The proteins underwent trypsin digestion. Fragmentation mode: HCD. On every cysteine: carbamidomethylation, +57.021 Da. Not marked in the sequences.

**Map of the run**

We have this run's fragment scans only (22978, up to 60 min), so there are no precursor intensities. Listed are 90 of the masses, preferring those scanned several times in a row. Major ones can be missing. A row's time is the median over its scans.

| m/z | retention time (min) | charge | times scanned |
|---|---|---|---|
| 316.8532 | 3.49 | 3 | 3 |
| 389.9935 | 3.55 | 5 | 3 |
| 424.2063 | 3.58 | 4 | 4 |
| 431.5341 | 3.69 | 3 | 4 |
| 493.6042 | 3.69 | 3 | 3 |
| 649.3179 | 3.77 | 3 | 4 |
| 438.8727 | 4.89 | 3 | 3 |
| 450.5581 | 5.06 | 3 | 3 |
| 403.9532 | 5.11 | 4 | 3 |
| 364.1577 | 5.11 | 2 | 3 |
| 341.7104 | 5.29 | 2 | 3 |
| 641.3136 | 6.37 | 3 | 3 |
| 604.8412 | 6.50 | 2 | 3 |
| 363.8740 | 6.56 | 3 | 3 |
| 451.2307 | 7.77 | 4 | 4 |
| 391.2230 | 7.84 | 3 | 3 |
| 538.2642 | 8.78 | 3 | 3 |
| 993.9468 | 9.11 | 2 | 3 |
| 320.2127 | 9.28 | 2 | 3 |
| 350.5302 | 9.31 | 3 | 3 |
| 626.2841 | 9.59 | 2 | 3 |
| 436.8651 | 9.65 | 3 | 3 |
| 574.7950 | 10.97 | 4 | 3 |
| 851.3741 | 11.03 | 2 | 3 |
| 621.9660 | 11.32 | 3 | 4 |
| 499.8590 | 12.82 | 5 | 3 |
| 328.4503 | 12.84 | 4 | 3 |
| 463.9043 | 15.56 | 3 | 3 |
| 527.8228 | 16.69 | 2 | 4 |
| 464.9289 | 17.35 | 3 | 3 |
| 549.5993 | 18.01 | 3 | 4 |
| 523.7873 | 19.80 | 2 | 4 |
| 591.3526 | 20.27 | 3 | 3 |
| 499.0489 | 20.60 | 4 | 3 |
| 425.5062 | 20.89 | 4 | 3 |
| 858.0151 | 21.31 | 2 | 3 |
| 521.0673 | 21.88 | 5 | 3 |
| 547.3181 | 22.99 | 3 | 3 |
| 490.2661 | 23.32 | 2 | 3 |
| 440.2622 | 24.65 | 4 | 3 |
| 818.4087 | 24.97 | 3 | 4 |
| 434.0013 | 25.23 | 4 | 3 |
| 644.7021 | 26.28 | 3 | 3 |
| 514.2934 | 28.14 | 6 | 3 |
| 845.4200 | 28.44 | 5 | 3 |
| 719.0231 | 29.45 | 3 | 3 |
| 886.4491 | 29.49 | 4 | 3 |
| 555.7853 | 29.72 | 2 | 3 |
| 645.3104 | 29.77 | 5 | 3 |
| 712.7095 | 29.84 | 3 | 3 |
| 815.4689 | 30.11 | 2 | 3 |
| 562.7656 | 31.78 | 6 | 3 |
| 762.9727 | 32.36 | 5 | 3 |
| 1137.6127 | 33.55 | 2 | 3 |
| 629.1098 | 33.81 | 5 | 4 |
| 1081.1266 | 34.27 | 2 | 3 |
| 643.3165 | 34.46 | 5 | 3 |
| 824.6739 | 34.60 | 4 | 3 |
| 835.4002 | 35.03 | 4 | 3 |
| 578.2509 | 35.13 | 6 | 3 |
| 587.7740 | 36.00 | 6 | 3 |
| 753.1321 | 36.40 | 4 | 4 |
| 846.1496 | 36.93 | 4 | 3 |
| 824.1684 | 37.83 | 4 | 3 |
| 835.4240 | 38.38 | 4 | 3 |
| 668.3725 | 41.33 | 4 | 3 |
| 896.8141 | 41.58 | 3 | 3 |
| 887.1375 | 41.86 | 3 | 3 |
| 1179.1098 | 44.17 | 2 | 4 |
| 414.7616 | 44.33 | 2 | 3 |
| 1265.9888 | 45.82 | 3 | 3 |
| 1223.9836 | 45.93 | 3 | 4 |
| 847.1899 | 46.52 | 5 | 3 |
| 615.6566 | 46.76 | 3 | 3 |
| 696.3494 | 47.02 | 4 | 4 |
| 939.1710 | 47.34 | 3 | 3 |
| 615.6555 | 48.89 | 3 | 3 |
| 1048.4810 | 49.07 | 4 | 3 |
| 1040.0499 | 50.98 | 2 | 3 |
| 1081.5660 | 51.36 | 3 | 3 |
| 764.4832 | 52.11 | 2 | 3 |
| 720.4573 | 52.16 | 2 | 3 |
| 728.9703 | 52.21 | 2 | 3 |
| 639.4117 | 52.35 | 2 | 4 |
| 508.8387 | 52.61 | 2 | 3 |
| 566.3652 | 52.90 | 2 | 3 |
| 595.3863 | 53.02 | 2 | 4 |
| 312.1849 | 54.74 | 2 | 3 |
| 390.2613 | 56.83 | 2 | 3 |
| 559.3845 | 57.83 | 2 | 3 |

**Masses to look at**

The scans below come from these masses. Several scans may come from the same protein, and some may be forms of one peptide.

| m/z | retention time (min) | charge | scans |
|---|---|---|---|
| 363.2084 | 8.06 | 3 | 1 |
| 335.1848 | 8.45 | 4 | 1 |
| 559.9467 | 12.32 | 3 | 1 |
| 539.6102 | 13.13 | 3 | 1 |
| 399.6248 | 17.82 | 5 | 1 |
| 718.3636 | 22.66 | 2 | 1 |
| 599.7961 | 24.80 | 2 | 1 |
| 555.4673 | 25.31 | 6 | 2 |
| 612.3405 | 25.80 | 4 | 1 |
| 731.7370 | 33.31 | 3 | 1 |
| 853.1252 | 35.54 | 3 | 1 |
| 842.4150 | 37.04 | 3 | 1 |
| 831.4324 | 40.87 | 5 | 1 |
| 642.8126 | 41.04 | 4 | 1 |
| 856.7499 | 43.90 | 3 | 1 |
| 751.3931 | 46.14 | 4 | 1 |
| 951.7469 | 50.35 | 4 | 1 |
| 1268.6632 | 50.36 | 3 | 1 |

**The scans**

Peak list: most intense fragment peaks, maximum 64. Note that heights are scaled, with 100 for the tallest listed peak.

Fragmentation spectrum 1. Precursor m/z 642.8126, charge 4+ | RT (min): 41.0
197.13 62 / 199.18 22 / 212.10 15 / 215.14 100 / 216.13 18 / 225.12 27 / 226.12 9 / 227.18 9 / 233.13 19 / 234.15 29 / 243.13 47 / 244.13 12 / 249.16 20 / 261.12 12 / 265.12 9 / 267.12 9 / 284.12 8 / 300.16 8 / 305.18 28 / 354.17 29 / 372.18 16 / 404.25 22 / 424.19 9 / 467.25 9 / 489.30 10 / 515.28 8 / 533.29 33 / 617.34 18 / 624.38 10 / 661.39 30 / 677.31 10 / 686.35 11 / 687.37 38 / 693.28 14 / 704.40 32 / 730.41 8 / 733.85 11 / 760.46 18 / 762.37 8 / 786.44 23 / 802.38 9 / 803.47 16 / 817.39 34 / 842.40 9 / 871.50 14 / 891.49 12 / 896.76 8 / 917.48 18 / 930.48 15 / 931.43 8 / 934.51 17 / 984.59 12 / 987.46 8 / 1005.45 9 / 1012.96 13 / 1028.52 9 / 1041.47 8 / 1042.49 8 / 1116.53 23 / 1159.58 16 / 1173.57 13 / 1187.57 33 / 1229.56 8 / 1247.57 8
Assigned peaks: 215.14 is a2, 216.13 is y2-H2O, 225.12 is b2-H2O, 234.15 is y2, 243.13 is b2, 300.16 is internal EVA, 305.18 is y3, 354.17 is b3-H2O, 372.18 is b3, 404.25 is y4, 467.25 is b4-H2O, 515.28 is y5-H2O, 533.29 is y5, 687.37 is y6-NH3, 704.40 is y6, 786.44 is y7-NH3, 803.47 is y7, 917.48 is y8-NH3, 934.51 is y8, 987.46 is b8-NH3, 1042.49 is y18++, 1116.53 is b9-NH3, 1229.56 is b10-H2O, 1247.57 is b10
Candidate: EIELEDKFENMGAQMVK(+43.01)EVASK (75%) or EIELEDK(+43.01)FENMGAQMVKEVASK (5%)
Localization is not certain.

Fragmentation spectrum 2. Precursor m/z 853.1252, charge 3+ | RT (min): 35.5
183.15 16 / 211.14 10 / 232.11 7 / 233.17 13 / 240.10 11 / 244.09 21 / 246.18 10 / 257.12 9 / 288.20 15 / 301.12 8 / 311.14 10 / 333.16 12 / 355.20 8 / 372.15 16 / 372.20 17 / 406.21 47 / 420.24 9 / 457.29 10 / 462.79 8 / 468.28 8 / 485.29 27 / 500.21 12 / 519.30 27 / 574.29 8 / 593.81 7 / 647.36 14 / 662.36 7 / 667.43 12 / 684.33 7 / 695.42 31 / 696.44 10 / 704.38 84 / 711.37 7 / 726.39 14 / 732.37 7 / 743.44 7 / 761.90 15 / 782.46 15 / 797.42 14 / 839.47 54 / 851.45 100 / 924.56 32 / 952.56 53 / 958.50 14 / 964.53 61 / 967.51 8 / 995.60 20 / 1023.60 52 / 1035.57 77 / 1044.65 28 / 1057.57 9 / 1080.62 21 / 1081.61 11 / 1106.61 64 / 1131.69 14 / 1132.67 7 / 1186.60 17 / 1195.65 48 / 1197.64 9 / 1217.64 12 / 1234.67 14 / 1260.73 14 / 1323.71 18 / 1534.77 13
Assigned peaks: 183.15 is internal IP-CO, 211.14 is internal IP, 244.09 is internal DQ, 246.18 is y2, 257.12 is internal QQ, 301.12 is internal GDQ, 333.16 is internal FGQ, 355.20 is internal PISG, 372.15 is internal DQQ, 372.20 is b4, 406.21 is y3, 420.24 is b9++, 485.29 is b5, 519.30 is y4, 647.36 is y5, 662.36 is b14++, 667.43 is a7, 695.42 is b7, 704.38 is y6, 726.39 is b15++, 761.90 is b16++, 782.46 is b8, 797.42 is b17++, 839.47 is b9, 851.45 is y7, 924.56 is a10, 952.56 is b10, 964.53 is y8, 995.60 is a11, 1023.60 is b11, 1035.57 is y9, 1080.62 is b12, 1106.61 is y10, 1195.65 is b13, 1217.64 is y11-NH3, 1234.67 is y11, 1323.71 is b14, 1534.77 is y14
Candidate: GGTRIPISGIAGDQQAALFGQLCVK (99%)

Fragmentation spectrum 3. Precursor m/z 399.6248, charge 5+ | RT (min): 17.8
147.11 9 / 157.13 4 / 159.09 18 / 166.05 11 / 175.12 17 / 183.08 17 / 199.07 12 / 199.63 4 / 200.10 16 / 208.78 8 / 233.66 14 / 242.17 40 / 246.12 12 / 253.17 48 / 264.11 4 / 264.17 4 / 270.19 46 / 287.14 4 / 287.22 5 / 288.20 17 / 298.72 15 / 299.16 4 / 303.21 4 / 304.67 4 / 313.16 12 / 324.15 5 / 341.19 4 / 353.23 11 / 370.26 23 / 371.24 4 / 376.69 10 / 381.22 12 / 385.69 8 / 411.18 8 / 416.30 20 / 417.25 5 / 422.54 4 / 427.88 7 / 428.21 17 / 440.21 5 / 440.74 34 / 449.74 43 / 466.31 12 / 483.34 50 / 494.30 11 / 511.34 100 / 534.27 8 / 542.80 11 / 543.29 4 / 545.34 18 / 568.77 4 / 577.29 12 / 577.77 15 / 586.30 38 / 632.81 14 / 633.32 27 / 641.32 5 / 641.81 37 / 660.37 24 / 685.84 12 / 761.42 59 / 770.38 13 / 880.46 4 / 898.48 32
Assigned peaks: 147.11 is y1, 159.09 is W immonium, 199.63 is b3++, 200.10 is internal AQ, 253.17 is b2-NH3, 264.17 is y4-H2O++, 270.19 is b2, 287.14 is internal AQS, 303.21 is y2, 324.15 is internal WH, 370.26 is a3, 381.22 is b3-NH3, 411.18 is internal SWH, 416.30 is y3, 440.74 is y7-H2O++, 449.74 is y7++, 483.34 is a4, 511.34 is b4, 534.27 is y8-NH3++, 545.34 is y4, 577.29 is y9-H2O++, 586.30 is y9++, 641.32 is y10-H2O++, 641.81 is y10-NH3++, 660.37 is y5, 685.84 is y11++, 761.42 is y6, 880.46 is y7-H2O, 898.48 is y7
Candidate: LRQLIAQSWHTDEIRK (99%)

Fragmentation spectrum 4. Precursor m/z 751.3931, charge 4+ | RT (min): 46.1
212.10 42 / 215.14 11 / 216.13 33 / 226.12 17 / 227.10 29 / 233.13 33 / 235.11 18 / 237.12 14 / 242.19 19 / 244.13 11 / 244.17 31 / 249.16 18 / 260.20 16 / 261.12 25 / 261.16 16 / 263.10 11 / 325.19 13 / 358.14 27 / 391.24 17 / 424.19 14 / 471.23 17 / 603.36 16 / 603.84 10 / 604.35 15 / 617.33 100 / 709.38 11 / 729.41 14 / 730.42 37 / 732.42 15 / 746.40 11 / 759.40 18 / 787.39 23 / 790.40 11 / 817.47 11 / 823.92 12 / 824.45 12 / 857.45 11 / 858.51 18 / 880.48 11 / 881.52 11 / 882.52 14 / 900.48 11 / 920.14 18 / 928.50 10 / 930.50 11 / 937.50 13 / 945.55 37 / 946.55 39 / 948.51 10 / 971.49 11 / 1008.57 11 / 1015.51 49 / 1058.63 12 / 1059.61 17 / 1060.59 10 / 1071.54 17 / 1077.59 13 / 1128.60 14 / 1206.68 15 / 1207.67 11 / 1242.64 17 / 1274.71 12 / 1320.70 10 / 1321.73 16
Assigned peaks: 244.13 is y2-NH3, 261.16 is y2, 759.40 is y13++, 787.39 is b7, 823.92 is y14++, 880.48 is y15++, 900.48 is b8, 928.50 is y16-H2O++, 937.50 is y16++, 1015.51 is b9, 1128.60 is b10, 1242.64 is b11
Candidate: LSSRIDDIDLNLEDFVQRVNADIVNK isolated at M+1 (90%)

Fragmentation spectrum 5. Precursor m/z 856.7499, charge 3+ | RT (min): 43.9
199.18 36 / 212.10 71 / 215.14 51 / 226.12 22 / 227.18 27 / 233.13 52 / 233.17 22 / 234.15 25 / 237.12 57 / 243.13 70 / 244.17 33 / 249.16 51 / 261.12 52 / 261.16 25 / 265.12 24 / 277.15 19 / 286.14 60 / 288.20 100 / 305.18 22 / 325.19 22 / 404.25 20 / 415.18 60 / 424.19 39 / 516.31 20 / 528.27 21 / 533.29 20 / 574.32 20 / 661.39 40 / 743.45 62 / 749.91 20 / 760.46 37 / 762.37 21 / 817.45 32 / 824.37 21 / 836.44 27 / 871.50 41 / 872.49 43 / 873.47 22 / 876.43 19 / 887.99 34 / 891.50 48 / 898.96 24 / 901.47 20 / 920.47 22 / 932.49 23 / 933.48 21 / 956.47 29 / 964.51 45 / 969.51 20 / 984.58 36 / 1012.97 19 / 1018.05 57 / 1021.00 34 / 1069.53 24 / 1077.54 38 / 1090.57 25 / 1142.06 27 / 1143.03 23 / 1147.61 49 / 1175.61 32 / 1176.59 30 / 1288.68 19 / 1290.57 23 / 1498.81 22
Assigned peaks: 234.15 is y2, 286.14 is b2, 305.18 is y3, 404.25 is y4, 415.18 is b3, 528.27 is b4, 533.29 is y5, 574.32 is y11++, 661.39 is y6, 760.46 is y7, 873.47 is y8-H2O, 891.50 is y8, 898.96 is y16++, 956.47 is y17++, 1021.00 is y18++, 1077.54 is y19++, 1090.57 is y10, 1142.06 is y20++, 1147.61 is y11, 1290.57 is b10
Candidate: (+43.01)-EIELEDKFENMGAQMVKEVASK (90%)

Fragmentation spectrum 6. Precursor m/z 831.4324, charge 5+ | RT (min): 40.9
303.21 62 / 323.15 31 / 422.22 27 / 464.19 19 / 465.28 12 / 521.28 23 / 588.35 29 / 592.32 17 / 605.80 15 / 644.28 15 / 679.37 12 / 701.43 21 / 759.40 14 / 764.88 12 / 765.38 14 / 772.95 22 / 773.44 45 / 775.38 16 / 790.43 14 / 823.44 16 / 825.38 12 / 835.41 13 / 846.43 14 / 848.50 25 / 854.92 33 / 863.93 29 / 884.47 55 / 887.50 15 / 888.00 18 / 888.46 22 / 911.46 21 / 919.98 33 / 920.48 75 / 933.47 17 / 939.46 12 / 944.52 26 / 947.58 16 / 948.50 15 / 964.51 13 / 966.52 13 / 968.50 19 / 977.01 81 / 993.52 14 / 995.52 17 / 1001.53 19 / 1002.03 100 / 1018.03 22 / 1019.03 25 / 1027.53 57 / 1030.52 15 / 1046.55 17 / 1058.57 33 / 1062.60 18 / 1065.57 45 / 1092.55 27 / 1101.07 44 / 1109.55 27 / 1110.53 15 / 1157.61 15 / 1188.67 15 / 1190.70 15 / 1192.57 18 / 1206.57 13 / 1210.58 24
Assigned peaks: 303.21 is y2, 323.15 is b3, 422.22 is b4, 464.19 is internal PHND, 465.28 is y8-H2O++, 521.28 is b5, 588.35 is y5, 592.32 is b6, 701.43 is y6, 764.88 is b15++, 765.38 is b15++ 13C, 790.43 is y13++, 835.41 is b9-H2O, 848.50 is y7, 854.92 is b17-H2O++, 863.93 is b17++, 884.47 is y15++, 911.46 is b18-H2O++, 919.98 is y16++, 920.48 is b18++, 939.46 is b27+++, 947.58 is y8, 948.50 is b10-H2O, 968.50 is b19-NH3++, 977.01 is b19++, 1019.03 is y18-NH3++, 1027.53 is y18++, 1062.60 is y9, 1065.57 is b11, 1092.55 is b21-NH3++, 1101.07 is b21++, 1157.61 is y20++, 1190.70 is y10
Candidate: GHQVVASSSLVPHNDPTLLFTNAGMNQFKDVFLGLDKR (99%)

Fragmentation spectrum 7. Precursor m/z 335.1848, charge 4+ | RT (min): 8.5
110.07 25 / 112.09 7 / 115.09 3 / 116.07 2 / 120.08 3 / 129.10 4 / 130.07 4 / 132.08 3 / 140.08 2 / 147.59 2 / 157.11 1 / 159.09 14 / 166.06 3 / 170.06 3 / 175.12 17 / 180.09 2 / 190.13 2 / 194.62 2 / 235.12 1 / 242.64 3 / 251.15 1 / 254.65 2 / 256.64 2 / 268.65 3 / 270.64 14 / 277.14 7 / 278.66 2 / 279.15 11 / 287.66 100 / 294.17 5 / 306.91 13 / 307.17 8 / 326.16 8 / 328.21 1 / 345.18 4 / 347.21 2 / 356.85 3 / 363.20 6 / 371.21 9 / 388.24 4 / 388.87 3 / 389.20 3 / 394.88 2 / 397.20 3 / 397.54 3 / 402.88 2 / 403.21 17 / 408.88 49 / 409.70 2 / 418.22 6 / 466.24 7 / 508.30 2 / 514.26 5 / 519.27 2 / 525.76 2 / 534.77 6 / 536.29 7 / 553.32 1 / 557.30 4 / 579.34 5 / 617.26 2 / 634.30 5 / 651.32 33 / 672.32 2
Assigned peaks: 110.07 is H immonium, 112.09 is R-NH3 immonium, 157.11 is y1-H2O, 159.09 is W immonium, 175.12 is y1, 194.62 is y3++, 251.15 is b2, 279.15 is y4-NH3++, 287.66 is y4++, 294.17 is internal HR, 306.91 is y9++++, 307.17 is y9++++ 13C, 345.18 is y5++, 363.20 is y8+++, 371.21 is y3-NH3, 388.24 is y3, 408.88 is y9+++, 409.70 is y6++, 466.24 is y7++, 514.26 is internal RLED, 536.29 is internal HRLE, 557.30 is y4-NH3, 672.32 is y5-NH3
Candidate: IHRLEDWGRR (99%)

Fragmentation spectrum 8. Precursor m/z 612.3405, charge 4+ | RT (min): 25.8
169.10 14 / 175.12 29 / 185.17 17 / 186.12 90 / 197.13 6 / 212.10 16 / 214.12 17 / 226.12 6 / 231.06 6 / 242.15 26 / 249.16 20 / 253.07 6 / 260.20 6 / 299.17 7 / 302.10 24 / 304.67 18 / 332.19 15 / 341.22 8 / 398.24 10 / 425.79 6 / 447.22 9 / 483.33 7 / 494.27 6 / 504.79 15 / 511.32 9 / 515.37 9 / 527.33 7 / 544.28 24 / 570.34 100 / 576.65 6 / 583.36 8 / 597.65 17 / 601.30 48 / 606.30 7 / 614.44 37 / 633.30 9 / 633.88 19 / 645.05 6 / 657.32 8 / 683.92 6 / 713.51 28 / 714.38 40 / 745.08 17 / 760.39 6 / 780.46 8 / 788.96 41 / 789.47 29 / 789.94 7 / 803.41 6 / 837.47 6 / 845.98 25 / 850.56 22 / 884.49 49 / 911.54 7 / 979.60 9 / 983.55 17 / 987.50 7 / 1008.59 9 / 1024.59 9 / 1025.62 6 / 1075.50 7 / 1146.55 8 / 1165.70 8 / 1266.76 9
Assigned peaks: 175.12 is y1, 186.12 is a2, 214.12 is b2, 302.10 is internal DDA, 425.79 is y7++, 515.37 is y4, 583.36 is y10++, 614.44 is y5, 633.88 is y11++, 713.51 is y6, 745.08 is y20+++, 780.46 is y14-NH3++, 788.96 is y14++, 837.47 is y15-NH3++, 845.98 is y15++, 850.56 is y7, 979.60 is y8, 1165.70 is y10, 1266.76 is y11
Candidate: NVDDALKNPNVTSVEHVVVLKR (99%)

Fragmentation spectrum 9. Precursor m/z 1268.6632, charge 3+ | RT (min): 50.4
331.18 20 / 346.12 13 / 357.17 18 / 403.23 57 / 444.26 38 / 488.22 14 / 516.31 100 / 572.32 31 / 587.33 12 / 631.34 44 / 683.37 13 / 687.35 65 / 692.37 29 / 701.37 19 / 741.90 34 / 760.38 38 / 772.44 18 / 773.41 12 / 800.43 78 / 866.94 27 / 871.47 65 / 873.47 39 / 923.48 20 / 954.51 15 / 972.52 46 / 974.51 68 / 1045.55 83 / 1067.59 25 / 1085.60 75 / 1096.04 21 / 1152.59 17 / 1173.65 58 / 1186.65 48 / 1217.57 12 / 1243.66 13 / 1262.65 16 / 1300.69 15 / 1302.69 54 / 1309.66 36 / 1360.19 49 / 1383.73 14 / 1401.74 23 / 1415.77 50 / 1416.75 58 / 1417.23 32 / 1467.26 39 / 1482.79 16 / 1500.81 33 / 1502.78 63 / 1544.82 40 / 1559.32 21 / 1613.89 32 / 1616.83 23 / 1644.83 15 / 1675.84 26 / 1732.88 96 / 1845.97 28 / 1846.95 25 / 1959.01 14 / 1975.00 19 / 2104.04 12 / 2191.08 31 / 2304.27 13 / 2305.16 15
Assigned peaks: 331.18 is b3, 346.12 is internal SEE, 357.17 is internal LQD, 403.23 is y4, 444.26 is b4, 488.22 is internal MLQD, 516.31 is y5, 572.32 is b5, 587.33 is y11++, 631.34 is y6, 687.35 is b6, 692.37 is b14-H2O++, 701.37 is b14++, 741.90 is b15-H2O++, 760.38 is y7, 772.44 is a7, 800.43 is b7, 866.94 is y16++, 871.47 is b8, 873.47 is y8, 923.48 is y17++, 954.51 is b9-H2O, 972.52 is b9, 974.51 is y9, 1045.55 is y10, 1067.59 is b10-H2O, 1085.60 is b10, 1096.04 is y20++, 1152.59 is y21++, 1173.65 is y11, 1186.65 is b11, 1243.66 is b12, 1262.65 is precursor-H2O+++, 1300.69 is b13, 1302.69 is y12, 1309.66 is y25++, 1360.19 is y26++, 1383.73 is b14-H2O, 1401.74 is b14, 1415.77 is y13, 1467.26 is y28++, 1482.79 is b15-H2O, 1500.81 is b15, 1502.78 is y29++, 1544.82 is y14, 1559.32 is y30++, 1613.89 is b16, 1616.83 is y31++, 1644.83 is b31++, 1675.84 is y15, 1732.88 is y16, 1845.97 is y17, 1959.01 is b19, 1975.00 is y18, 2104.04 is y19, 2191.08 is y20
Candidate: KAMLQDIATLTGGTVISEEIGMELEKATLEDLGQAK (99%)

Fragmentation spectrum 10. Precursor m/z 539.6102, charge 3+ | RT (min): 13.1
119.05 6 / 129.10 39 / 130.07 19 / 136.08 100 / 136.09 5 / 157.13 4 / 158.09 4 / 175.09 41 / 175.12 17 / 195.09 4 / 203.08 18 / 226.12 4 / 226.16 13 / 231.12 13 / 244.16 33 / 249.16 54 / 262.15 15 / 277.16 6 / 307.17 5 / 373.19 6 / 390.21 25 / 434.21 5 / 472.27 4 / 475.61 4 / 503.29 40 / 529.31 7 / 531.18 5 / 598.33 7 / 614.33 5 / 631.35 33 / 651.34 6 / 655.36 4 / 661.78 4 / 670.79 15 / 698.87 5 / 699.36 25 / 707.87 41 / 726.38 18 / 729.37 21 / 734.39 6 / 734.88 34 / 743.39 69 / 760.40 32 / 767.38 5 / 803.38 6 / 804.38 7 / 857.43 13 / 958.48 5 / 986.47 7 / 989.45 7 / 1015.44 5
Assigned peaks: 158.09 is y1-NH3, 175.09 is a2, 175.12 is y1, 203.08 is b2, 262.15 is y2, 307.17 is y5-H2O++, 373.19 is y3-NH3, 390.21 is y3, 472.27 is b4, 503.29 is y4, 631.35 is y5, 698.87 is y11-H2O++, 699.36 is y11-NH3++, 707.87 is y11++, 729.37 is b6, 734.39 is y12-H2O++, 734.88 is y12-NH3++, 743.39 is y12++, 760.40 is y6, 857.43 is b7, 958.48 is a8, 986.47 is b8
Candidate: MALRQEQEQLQSR (99%)

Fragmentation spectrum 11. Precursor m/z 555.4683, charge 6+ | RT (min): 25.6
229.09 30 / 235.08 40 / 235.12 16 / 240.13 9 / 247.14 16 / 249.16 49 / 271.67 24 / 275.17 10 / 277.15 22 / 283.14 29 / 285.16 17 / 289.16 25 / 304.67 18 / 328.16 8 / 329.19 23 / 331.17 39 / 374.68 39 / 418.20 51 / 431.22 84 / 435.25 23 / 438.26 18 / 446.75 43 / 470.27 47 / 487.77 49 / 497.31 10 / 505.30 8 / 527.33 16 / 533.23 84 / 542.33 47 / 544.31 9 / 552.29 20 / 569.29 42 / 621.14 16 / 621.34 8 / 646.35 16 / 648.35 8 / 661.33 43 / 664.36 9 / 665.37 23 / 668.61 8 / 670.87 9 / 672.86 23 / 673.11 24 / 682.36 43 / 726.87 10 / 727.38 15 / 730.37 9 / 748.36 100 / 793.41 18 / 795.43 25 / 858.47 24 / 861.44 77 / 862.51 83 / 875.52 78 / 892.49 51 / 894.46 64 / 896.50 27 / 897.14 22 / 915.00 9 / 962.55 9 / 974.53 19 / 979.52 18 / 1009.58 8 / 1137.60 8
Assigned peaks: 229.09 is b2, 289.16 is y3, 328.16 is b3, 331.17 is y6++, 374.68 is y7++, 418.20 is y4, 431.22 is y8++, 487.77 is y9++, 497.31 is internal PGTIK, 533.23 is y5, 569.29 is y10++, 661.33 is y6, 726.87 is y13++, 748.36 is y7, 861.44 is y8, 974.53 is y9, 979.52 is y17++, 1137.60 is y10
Candidate: (+43.01)-GQVLAKPGTIKPHTKFESEVYILSKDEGGR (30%)

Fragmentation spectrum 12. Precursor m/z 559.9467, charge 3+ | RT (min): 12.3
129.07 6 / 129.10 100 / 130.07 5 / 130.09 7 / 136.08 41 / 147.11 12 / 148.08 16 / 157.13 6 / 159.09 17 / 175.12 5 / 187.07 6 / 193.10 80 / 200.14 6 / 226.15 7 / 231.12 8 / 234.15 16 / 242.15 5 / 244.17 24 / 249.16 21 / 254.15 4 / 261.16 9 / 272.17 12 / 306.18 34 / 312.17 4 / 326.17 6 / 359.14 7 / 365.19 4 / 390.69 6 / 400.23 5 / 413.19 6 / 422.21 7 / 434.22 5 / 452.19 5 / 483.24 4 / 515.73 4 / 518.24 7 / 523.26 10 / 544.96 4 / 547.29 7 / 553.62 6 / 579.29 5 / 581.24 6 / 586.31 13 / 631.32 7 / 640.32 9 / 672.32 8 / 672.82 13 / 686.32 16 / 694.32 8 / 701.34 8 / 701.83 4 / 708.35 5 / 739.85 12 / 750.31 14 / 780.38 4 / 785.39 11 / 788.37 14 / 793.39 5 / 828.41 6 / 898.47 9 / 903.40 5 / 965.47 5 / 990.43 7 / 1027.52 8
Assigned peaks: 129.10 is y1-H2O, 130.09 is y1-NH3, 136.08 is Y immonium, 147.11 is y1, 200.14 is b2, 234.15 is y2, 326.17 is b7++, 365.19 is y3, 390.69 is b8++, 422.21 is y4, 523.26 is y5, 686.32 is y6, 739.85 is y14++, 780.38 is b8, 785.39 is y7, 898.47 is y8, 1027.52 is y9
Candidate: AKDAAGHELVYTGMSK (99%)

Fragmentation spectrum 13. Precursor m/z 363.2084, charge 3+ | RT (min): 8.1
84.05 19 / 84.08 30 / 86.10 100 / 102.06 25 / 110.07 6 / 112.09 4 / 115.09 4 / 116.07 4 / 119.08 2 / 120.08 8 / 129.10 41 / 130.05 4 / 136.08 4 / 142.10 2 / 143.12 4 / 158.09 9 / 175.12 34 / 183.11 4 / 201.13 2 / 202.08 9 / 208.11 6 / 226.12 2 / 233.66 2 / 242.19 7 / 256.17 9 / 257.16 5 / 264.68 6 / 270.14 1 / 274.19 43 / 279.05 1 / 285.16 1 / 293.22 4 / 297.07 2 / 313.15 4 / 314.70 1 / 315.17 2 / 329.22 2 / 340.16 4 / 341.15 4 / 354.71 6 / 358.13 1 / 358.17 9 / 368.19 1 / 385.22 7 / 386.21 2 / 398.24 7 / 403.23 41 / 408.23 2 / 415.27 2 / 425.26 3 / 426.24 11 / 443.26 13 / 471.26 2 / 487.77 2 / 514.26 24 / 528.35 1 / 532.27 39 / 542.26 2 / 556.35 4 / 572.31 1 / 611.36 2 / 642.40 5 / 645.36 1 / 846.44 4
Assigned peaks: 84.05 is E-H2O immonium, 84.08 is K-NH3 immonium, 86.10 is L/I immonium, 102.06 is E immonium, 112.09 is R-NH3 immonium, 158.09 is y1-NH3, 175.12 is y1, 202.08 is internal SN, 242.19 is b2, 257.16 is y2-NH3, 274.19 is y2, 315.17 is internal SNI, 329.22 is b3, 385.22 is y3-H2O, 386.21 is y3-NH3, 403.23 is y3, 415.27 is a4, 425.26 is b4-H2O, 426.24 is b4-NH3, 443.26 is b4, 487.77 is y8++, 514.26 is y4-H2O, 528.35 is a5, 532.27 is y4, 556.35 is b5, 645.36 is y5, 846.44 is y7
Candidate: LKSNIEEVR (99%)

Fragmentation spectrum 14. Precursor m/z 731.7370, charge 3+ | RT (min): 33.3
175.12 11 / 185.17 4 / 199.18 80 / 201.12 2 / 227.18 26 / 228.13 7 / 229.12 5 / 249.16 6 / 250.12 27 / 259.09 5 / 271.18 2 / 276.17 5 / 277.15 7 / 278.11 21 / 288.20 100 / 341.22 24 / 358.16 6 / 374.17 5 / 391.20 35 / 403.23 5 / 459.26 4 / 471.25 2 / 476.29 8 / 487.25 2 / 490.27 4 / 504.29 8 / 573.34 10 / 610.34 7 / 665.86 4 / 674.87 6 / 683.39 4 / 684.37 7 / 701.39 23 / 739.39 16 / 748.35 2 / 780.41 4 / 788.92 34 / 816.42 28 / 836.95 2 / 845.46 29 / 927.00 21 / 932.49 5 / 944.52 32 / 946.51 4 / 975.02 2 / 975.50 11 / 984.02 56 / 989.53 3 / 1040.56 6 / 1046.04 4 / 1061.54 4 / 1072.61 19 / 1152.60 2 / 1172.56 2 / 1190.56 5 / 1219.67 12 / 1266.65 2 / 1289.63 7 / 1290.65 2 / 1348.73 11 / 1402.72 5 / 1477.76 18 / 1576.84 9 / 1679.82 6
Assigned peaks: 175.12 is y1, 199.18 is a2, 201.12 is internal VE-CO, 227.18 is b2, 228.13 is internal IN, 229.12 is internal VE, 249.16 is internal YL-CO, 250.12 is internal NY-CO, 259.09 is internal EE, 271.18 is y2-NH3, 276.17 is internal FK, 277.15 is internal YL, 278.11 is internal NY, 288.20 is y2, 341.22 is b3, 358.16 is internal VEE, 391.20 is internal INY, 403.23 is y3, 471.25 is internal LVEE, 476.29 is a4, 487.25 is b4-NH3, 490.27 is internal NYLV, 504.29 is b4, 573.34 is y5, 610.34 is y10++, 665.86 is y11-H2O++, 674.87 is y11++, 683.39 is y6-H2O, 684.37 is y6-NH3, 701.39 is y6, 739.39 is y12++, 780.41 is y13-NH3++, 788.92 is y13++, 816.42 is y7, 836.95 is y14-NH3++, 927.00 is y15++, 944.52 is y8, 975.02 is y16-H2O++, 975.50 is y16-NH3++, 984.02 is y16++, 1040.56 is y17++, 1072.61 is y9, 1219.67 is y10, 1348.73 is y11, 1477.76 is y12, 1576.84 is y13
Candidate: LINYLVEEFKKDQGIDLR (99%)

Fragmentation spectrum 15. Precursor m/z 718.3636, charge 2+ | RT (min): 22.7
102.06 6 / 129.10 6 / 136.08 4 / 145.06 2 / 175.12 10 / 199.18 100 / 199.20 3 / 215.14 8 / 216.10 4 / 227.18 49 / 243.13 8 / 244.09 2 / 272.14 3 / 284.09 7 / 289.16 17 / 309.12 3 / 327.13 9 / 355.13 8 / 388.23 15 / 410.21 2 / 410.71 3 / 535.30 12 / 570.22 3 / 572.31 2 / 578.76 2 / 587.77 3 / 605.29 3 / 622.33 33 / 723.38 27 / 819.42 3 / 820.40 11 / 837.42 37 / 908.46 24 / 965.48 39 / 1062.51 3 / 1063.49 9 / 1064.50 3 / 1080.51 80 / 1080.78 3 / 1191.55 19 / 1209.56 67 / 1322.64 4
Assigned peaks: 102.06 is E immonium, 175.12 is y1, 199.18 is a2, 215.14 is internal LE-CO, 216.10 is internal NT, 227.18 is b2, 243.13 is internal LE, 244.09 is internal N(+0.98)GA, 272.14 is y2-NH3, 289.16 is y2, 388.23 is y3, 410.21 is y7-H2O++, 535.30 is y4, 605.29 is y11++, 622.33 is y5, 723.38 is y6, 820.40 is y7-NH3, 837.42 is y7, 908.46 is y8, 965.48 is y9, 1062.51 is y10-H2O, 1063.49 is y10-NH3, 1080.51 is y10, 1191.55 is y11-H2O, 1209.56 is y11, 1322.64 is y12
Candidate: LLEN(+0.98)GANTSFVNR (99%)

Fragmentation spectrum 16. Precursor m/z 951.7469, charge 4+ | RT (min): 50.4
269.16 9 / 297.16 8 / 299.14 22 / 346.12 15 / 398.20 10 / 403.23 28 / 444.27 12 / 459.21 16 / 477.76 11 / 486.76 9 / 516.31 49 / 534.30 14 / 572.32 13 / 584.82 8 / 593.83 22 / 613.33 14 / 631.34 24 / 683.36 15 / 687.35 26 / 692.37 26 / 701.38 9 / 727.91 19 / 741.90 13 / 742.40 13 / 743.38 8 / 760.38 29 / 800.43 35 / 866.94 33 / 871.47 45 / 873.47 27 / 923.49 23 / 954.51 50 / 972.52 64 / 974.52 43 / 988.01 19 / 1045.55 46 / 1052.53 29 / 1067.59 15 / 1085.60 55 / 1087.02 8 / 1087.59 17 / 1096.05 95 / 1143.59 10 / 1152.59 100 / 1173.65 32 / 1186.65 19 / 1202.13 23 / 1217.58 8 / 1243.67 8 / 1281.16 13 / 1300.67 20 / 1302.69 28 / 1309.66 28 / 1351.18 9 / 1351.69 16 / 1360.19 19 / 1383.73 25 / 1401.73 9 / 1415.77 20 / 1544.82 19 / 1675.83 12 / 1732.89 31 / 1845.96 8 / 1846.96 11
The same neutral mass as scan 9, in a different charge state and at about the same time. Recurring here: that scan's y16, y16++, y17, y17++, y20++, y21++, y25++ and y26++.
Assigned peaks: 346.12 is internal SEE, 403.23 is y4, 444.27 is b4, 459.21 is internal ISEE, 477.76 is b9-H2O++, 486.76 is b9++, 516.31 is y5, 534.30 is b10-H2O++, 572.32 is b5, 584.82 is b11-H2O++, 593.83 is b11++, 613.33 is y6-H2O, 631.34 is y6, 687.35 is b6, 692.37 is b14-H2O++, 701.38 is b14++, 741.90 is b15-H2O++, 742.40 is b15-NH3++, 760.38 is y7, 800.43 is b7, 866.94 is y16++, 871.47 is b8, 873.47 is y8, 923.49 is y17++, 954.51 is b9-H2O, 972.52 is b9, 974.52 is y9, 988.01 is y18++, 1045.55 is y10, 1052.53 is y19++, 1067.59 is b10-H2O, 1085.60 is b10, 1096.05 is y20++, 1143.59 is y21-H2O++, 1152.59 is y21++, 1173.65 is y11, 1186.65 is b11, 1202.13 is y22++, 1243.67 is b12, 1281.16 is y24++, 1302.69 is y12, 1309.66 is y25++, 1351.18 is y26-H2O++, 1351.69 is y26-NH3++, 1360.19 is y26++, 1383.73 is b14-H2O, 1401.73 is b14, 1415.77 is y13, 1544.82 is y14, 1732.89 is y16, 1845.96 is y17, 1846.96 is y17 13C
Candidate: KAMLQDIATLTGGTVISEEIGMELEKATLEDLGQAK (99%)

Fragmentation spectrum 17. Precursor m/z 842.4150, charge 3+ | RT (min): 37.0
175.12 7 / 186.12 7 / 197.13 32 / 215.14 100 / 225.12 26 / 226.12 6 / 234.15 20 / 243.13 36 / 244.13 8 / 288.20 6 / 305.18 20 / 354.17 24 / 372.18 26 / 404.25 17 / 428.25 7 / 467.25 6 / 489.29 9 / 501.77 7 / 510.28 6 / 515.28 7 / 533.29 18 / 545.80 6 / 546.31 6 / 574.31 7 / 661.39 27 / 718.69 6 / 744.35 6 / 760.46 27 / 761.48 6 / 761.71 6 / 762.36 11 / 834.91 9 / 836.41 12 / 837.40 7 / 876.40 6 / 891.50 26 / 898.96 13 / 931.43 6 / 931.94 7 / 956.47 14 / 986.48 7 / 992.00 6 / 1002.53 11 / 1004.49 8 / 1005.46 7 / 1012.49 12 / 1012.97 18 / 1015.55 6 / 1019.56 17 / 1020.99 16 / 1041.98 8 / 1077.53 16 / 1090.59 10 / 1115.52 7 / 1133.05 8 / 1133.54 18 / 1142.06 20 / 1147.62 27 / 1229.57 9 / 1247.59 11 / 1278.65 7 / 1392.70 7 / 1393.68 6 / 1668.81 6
Compared with scan 5, this peptide measures about 43.00 Da lighter. The peaks in common include scan 5's y10, y11, y11++, y16++, y17++, y18++, y19++ and y20++. Shifted by that mass: scan 5's b2 to 243.13, b3 to 372.18, b10 to 1247.59.
Assigned peaks: 215.14 is a2, 225.12 is b2-H2O, 234.15 is y2, 243.13 is b2, 305.18 is y3, 354.17 is b3-H2O, 372.18 is b3, 404.25 is y4, 428.25 is internal KEVA, 467.25 is b4-H2O, 501.77 is y9-NH3++, 510.28 is y9++, 515.28 is y5-H2O, 533.29 is y5, 545.80 is y10++, 574.31 is y11++, 661.39 is y6, 718.69 is y19+++, 760.46 is y7, 761.71 is y20+++, 834.91 is y15++, 836.41 is precursor-H2O+++, 891.50 is y8, 898.96 is y16++, 956.47 is y17++, 986.48 is b8-H2O, 1002.53 is y9-NH3, 1004.49 is b8, 1012.49 is y18-NH3++, 1019.56 is y9, 1020.99 is y18++, 1077.53 is y19++, 1090.59 is y10, 1115.52 is b9-H2O, 1133.05 is y20-H2O++, 1133.54 is b9, 1142.06 is y20++, 1147.62 is y11, 1229.57 is b10-H2O, 1247.59 is b10, 1278.65 is y12, 1392.70 is y13, 1668.81 is y15
Candidate: EIELEDKFENMGAQMVKEVASK (99%)

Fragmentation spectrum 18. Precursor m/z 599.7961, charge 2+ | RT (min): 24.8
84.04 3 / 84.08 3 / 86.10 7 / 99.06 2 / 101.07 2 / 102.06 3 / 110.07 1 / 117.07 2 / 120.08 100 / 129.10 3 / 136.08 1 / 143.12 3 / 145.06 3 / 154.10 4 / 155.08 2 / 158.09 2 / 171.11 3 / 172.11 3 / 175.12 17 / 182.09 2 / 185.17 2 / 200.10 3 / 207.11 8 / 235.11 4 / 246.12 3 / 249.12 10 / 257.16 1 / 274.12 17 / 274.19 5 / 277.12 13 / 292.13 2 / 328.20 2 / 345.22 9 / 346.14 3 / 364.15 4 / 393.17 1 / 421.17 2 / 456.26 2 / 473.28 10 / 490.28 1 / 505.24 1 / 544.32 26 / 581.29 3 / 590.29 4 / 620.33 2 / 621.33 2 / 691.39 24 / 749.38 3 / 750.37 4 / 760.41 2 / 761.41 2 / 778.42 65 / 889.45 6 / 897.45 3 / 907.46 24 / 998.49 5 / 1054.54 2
Assigned peaks: 84.04 is E-H2O immonium, 101.07 is Q immonium, 102.06 is E immonium, 117.07 is a2, 120.08 is F immonium, 143.12 is internal AV-CO, 145.06 is b2, 158.09 is y1-NH3, 171.11 is internal AV, 172.11 is internal AQ-CO, 175.12 is y1, 200.10 is internal AQ, 207.11 is internal SF-CO, 235.11 is internal SF, 249.12 is internal FE-CO, 257.16 is y2-NH3, 274.12 is b3-H2O, 274.19 is y2, 277.12 is internal FE, 292.13 is b3, 328.20 is y3-NH3, 345.22 is y3, 346.14 is internal SFE-H2O, 364.15 is internal SFE, 421.17 is b4, 456.26 is y4-NH3, 473.28 is y4, 544.32 is y5, 691.39 is y6, 760.41 is y7-H2O, 778.42 is y7, 889.45 is y8-H2O, 907.46 is y8, 1054.54 is y9
Candidate: GSFESFAQAVR (99%)

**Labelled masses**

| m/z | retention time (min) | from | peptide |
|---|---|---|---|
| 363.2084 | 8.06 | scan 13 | LKSNIEEVR |
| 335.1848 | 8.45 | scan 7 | IHRLEDWGRR |
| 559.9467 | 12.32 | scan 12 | AKDAAGHELVYTGMSK |
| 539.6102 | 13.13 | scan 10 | MALRQEQEQLQSR |
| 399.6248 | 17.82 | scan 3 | LRQLIAQSWHTDEIRK |
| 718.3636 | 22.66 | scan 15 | LLEN(+0.98)GANTSFVNR |
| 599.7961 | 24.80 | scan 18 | GSFESFAQAVR |
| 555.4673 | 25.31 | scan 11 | (+43.01)-GQVLAKPGTIKPHTKFESEVYILSKDEGGR (only a guess) |
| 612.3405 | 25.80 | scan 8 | NVDDALKNPNVTSVEHVVVLKR |
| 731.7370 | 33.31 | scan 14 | LINYLVEEFKKDQGIDLR |
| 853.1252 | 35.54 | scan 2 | GGTRIPISGIAGDQQAALFGQLCVK |
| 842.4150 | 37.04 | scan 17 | EIELEDKFENMGAQMVKEVASK |
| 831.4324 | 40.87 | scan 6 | GHQVVASSSLVPHNDPTLLFTNAGMNQFKDVFLGLDKR |
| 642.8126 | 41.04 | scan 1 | EIELEDKFENMGAQMVK(+43.01)EVASK (site uncertain) |
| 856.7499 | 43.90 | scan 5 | (+43.01)-EIELEDKFENMGAQMVKEVASK |
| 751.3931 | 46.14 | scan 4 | LSSRIDDIDLNLEDFVQRVNADIVNK isolated at M+1 |
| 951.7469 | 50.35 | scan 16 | KAMLQDIATLTGGTVISEEIGMELEKATLEDLGQAK |
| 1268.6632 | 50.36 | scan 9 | KAMLQDIATLTGGTVISEEIGMELEKATLEDLGQAK |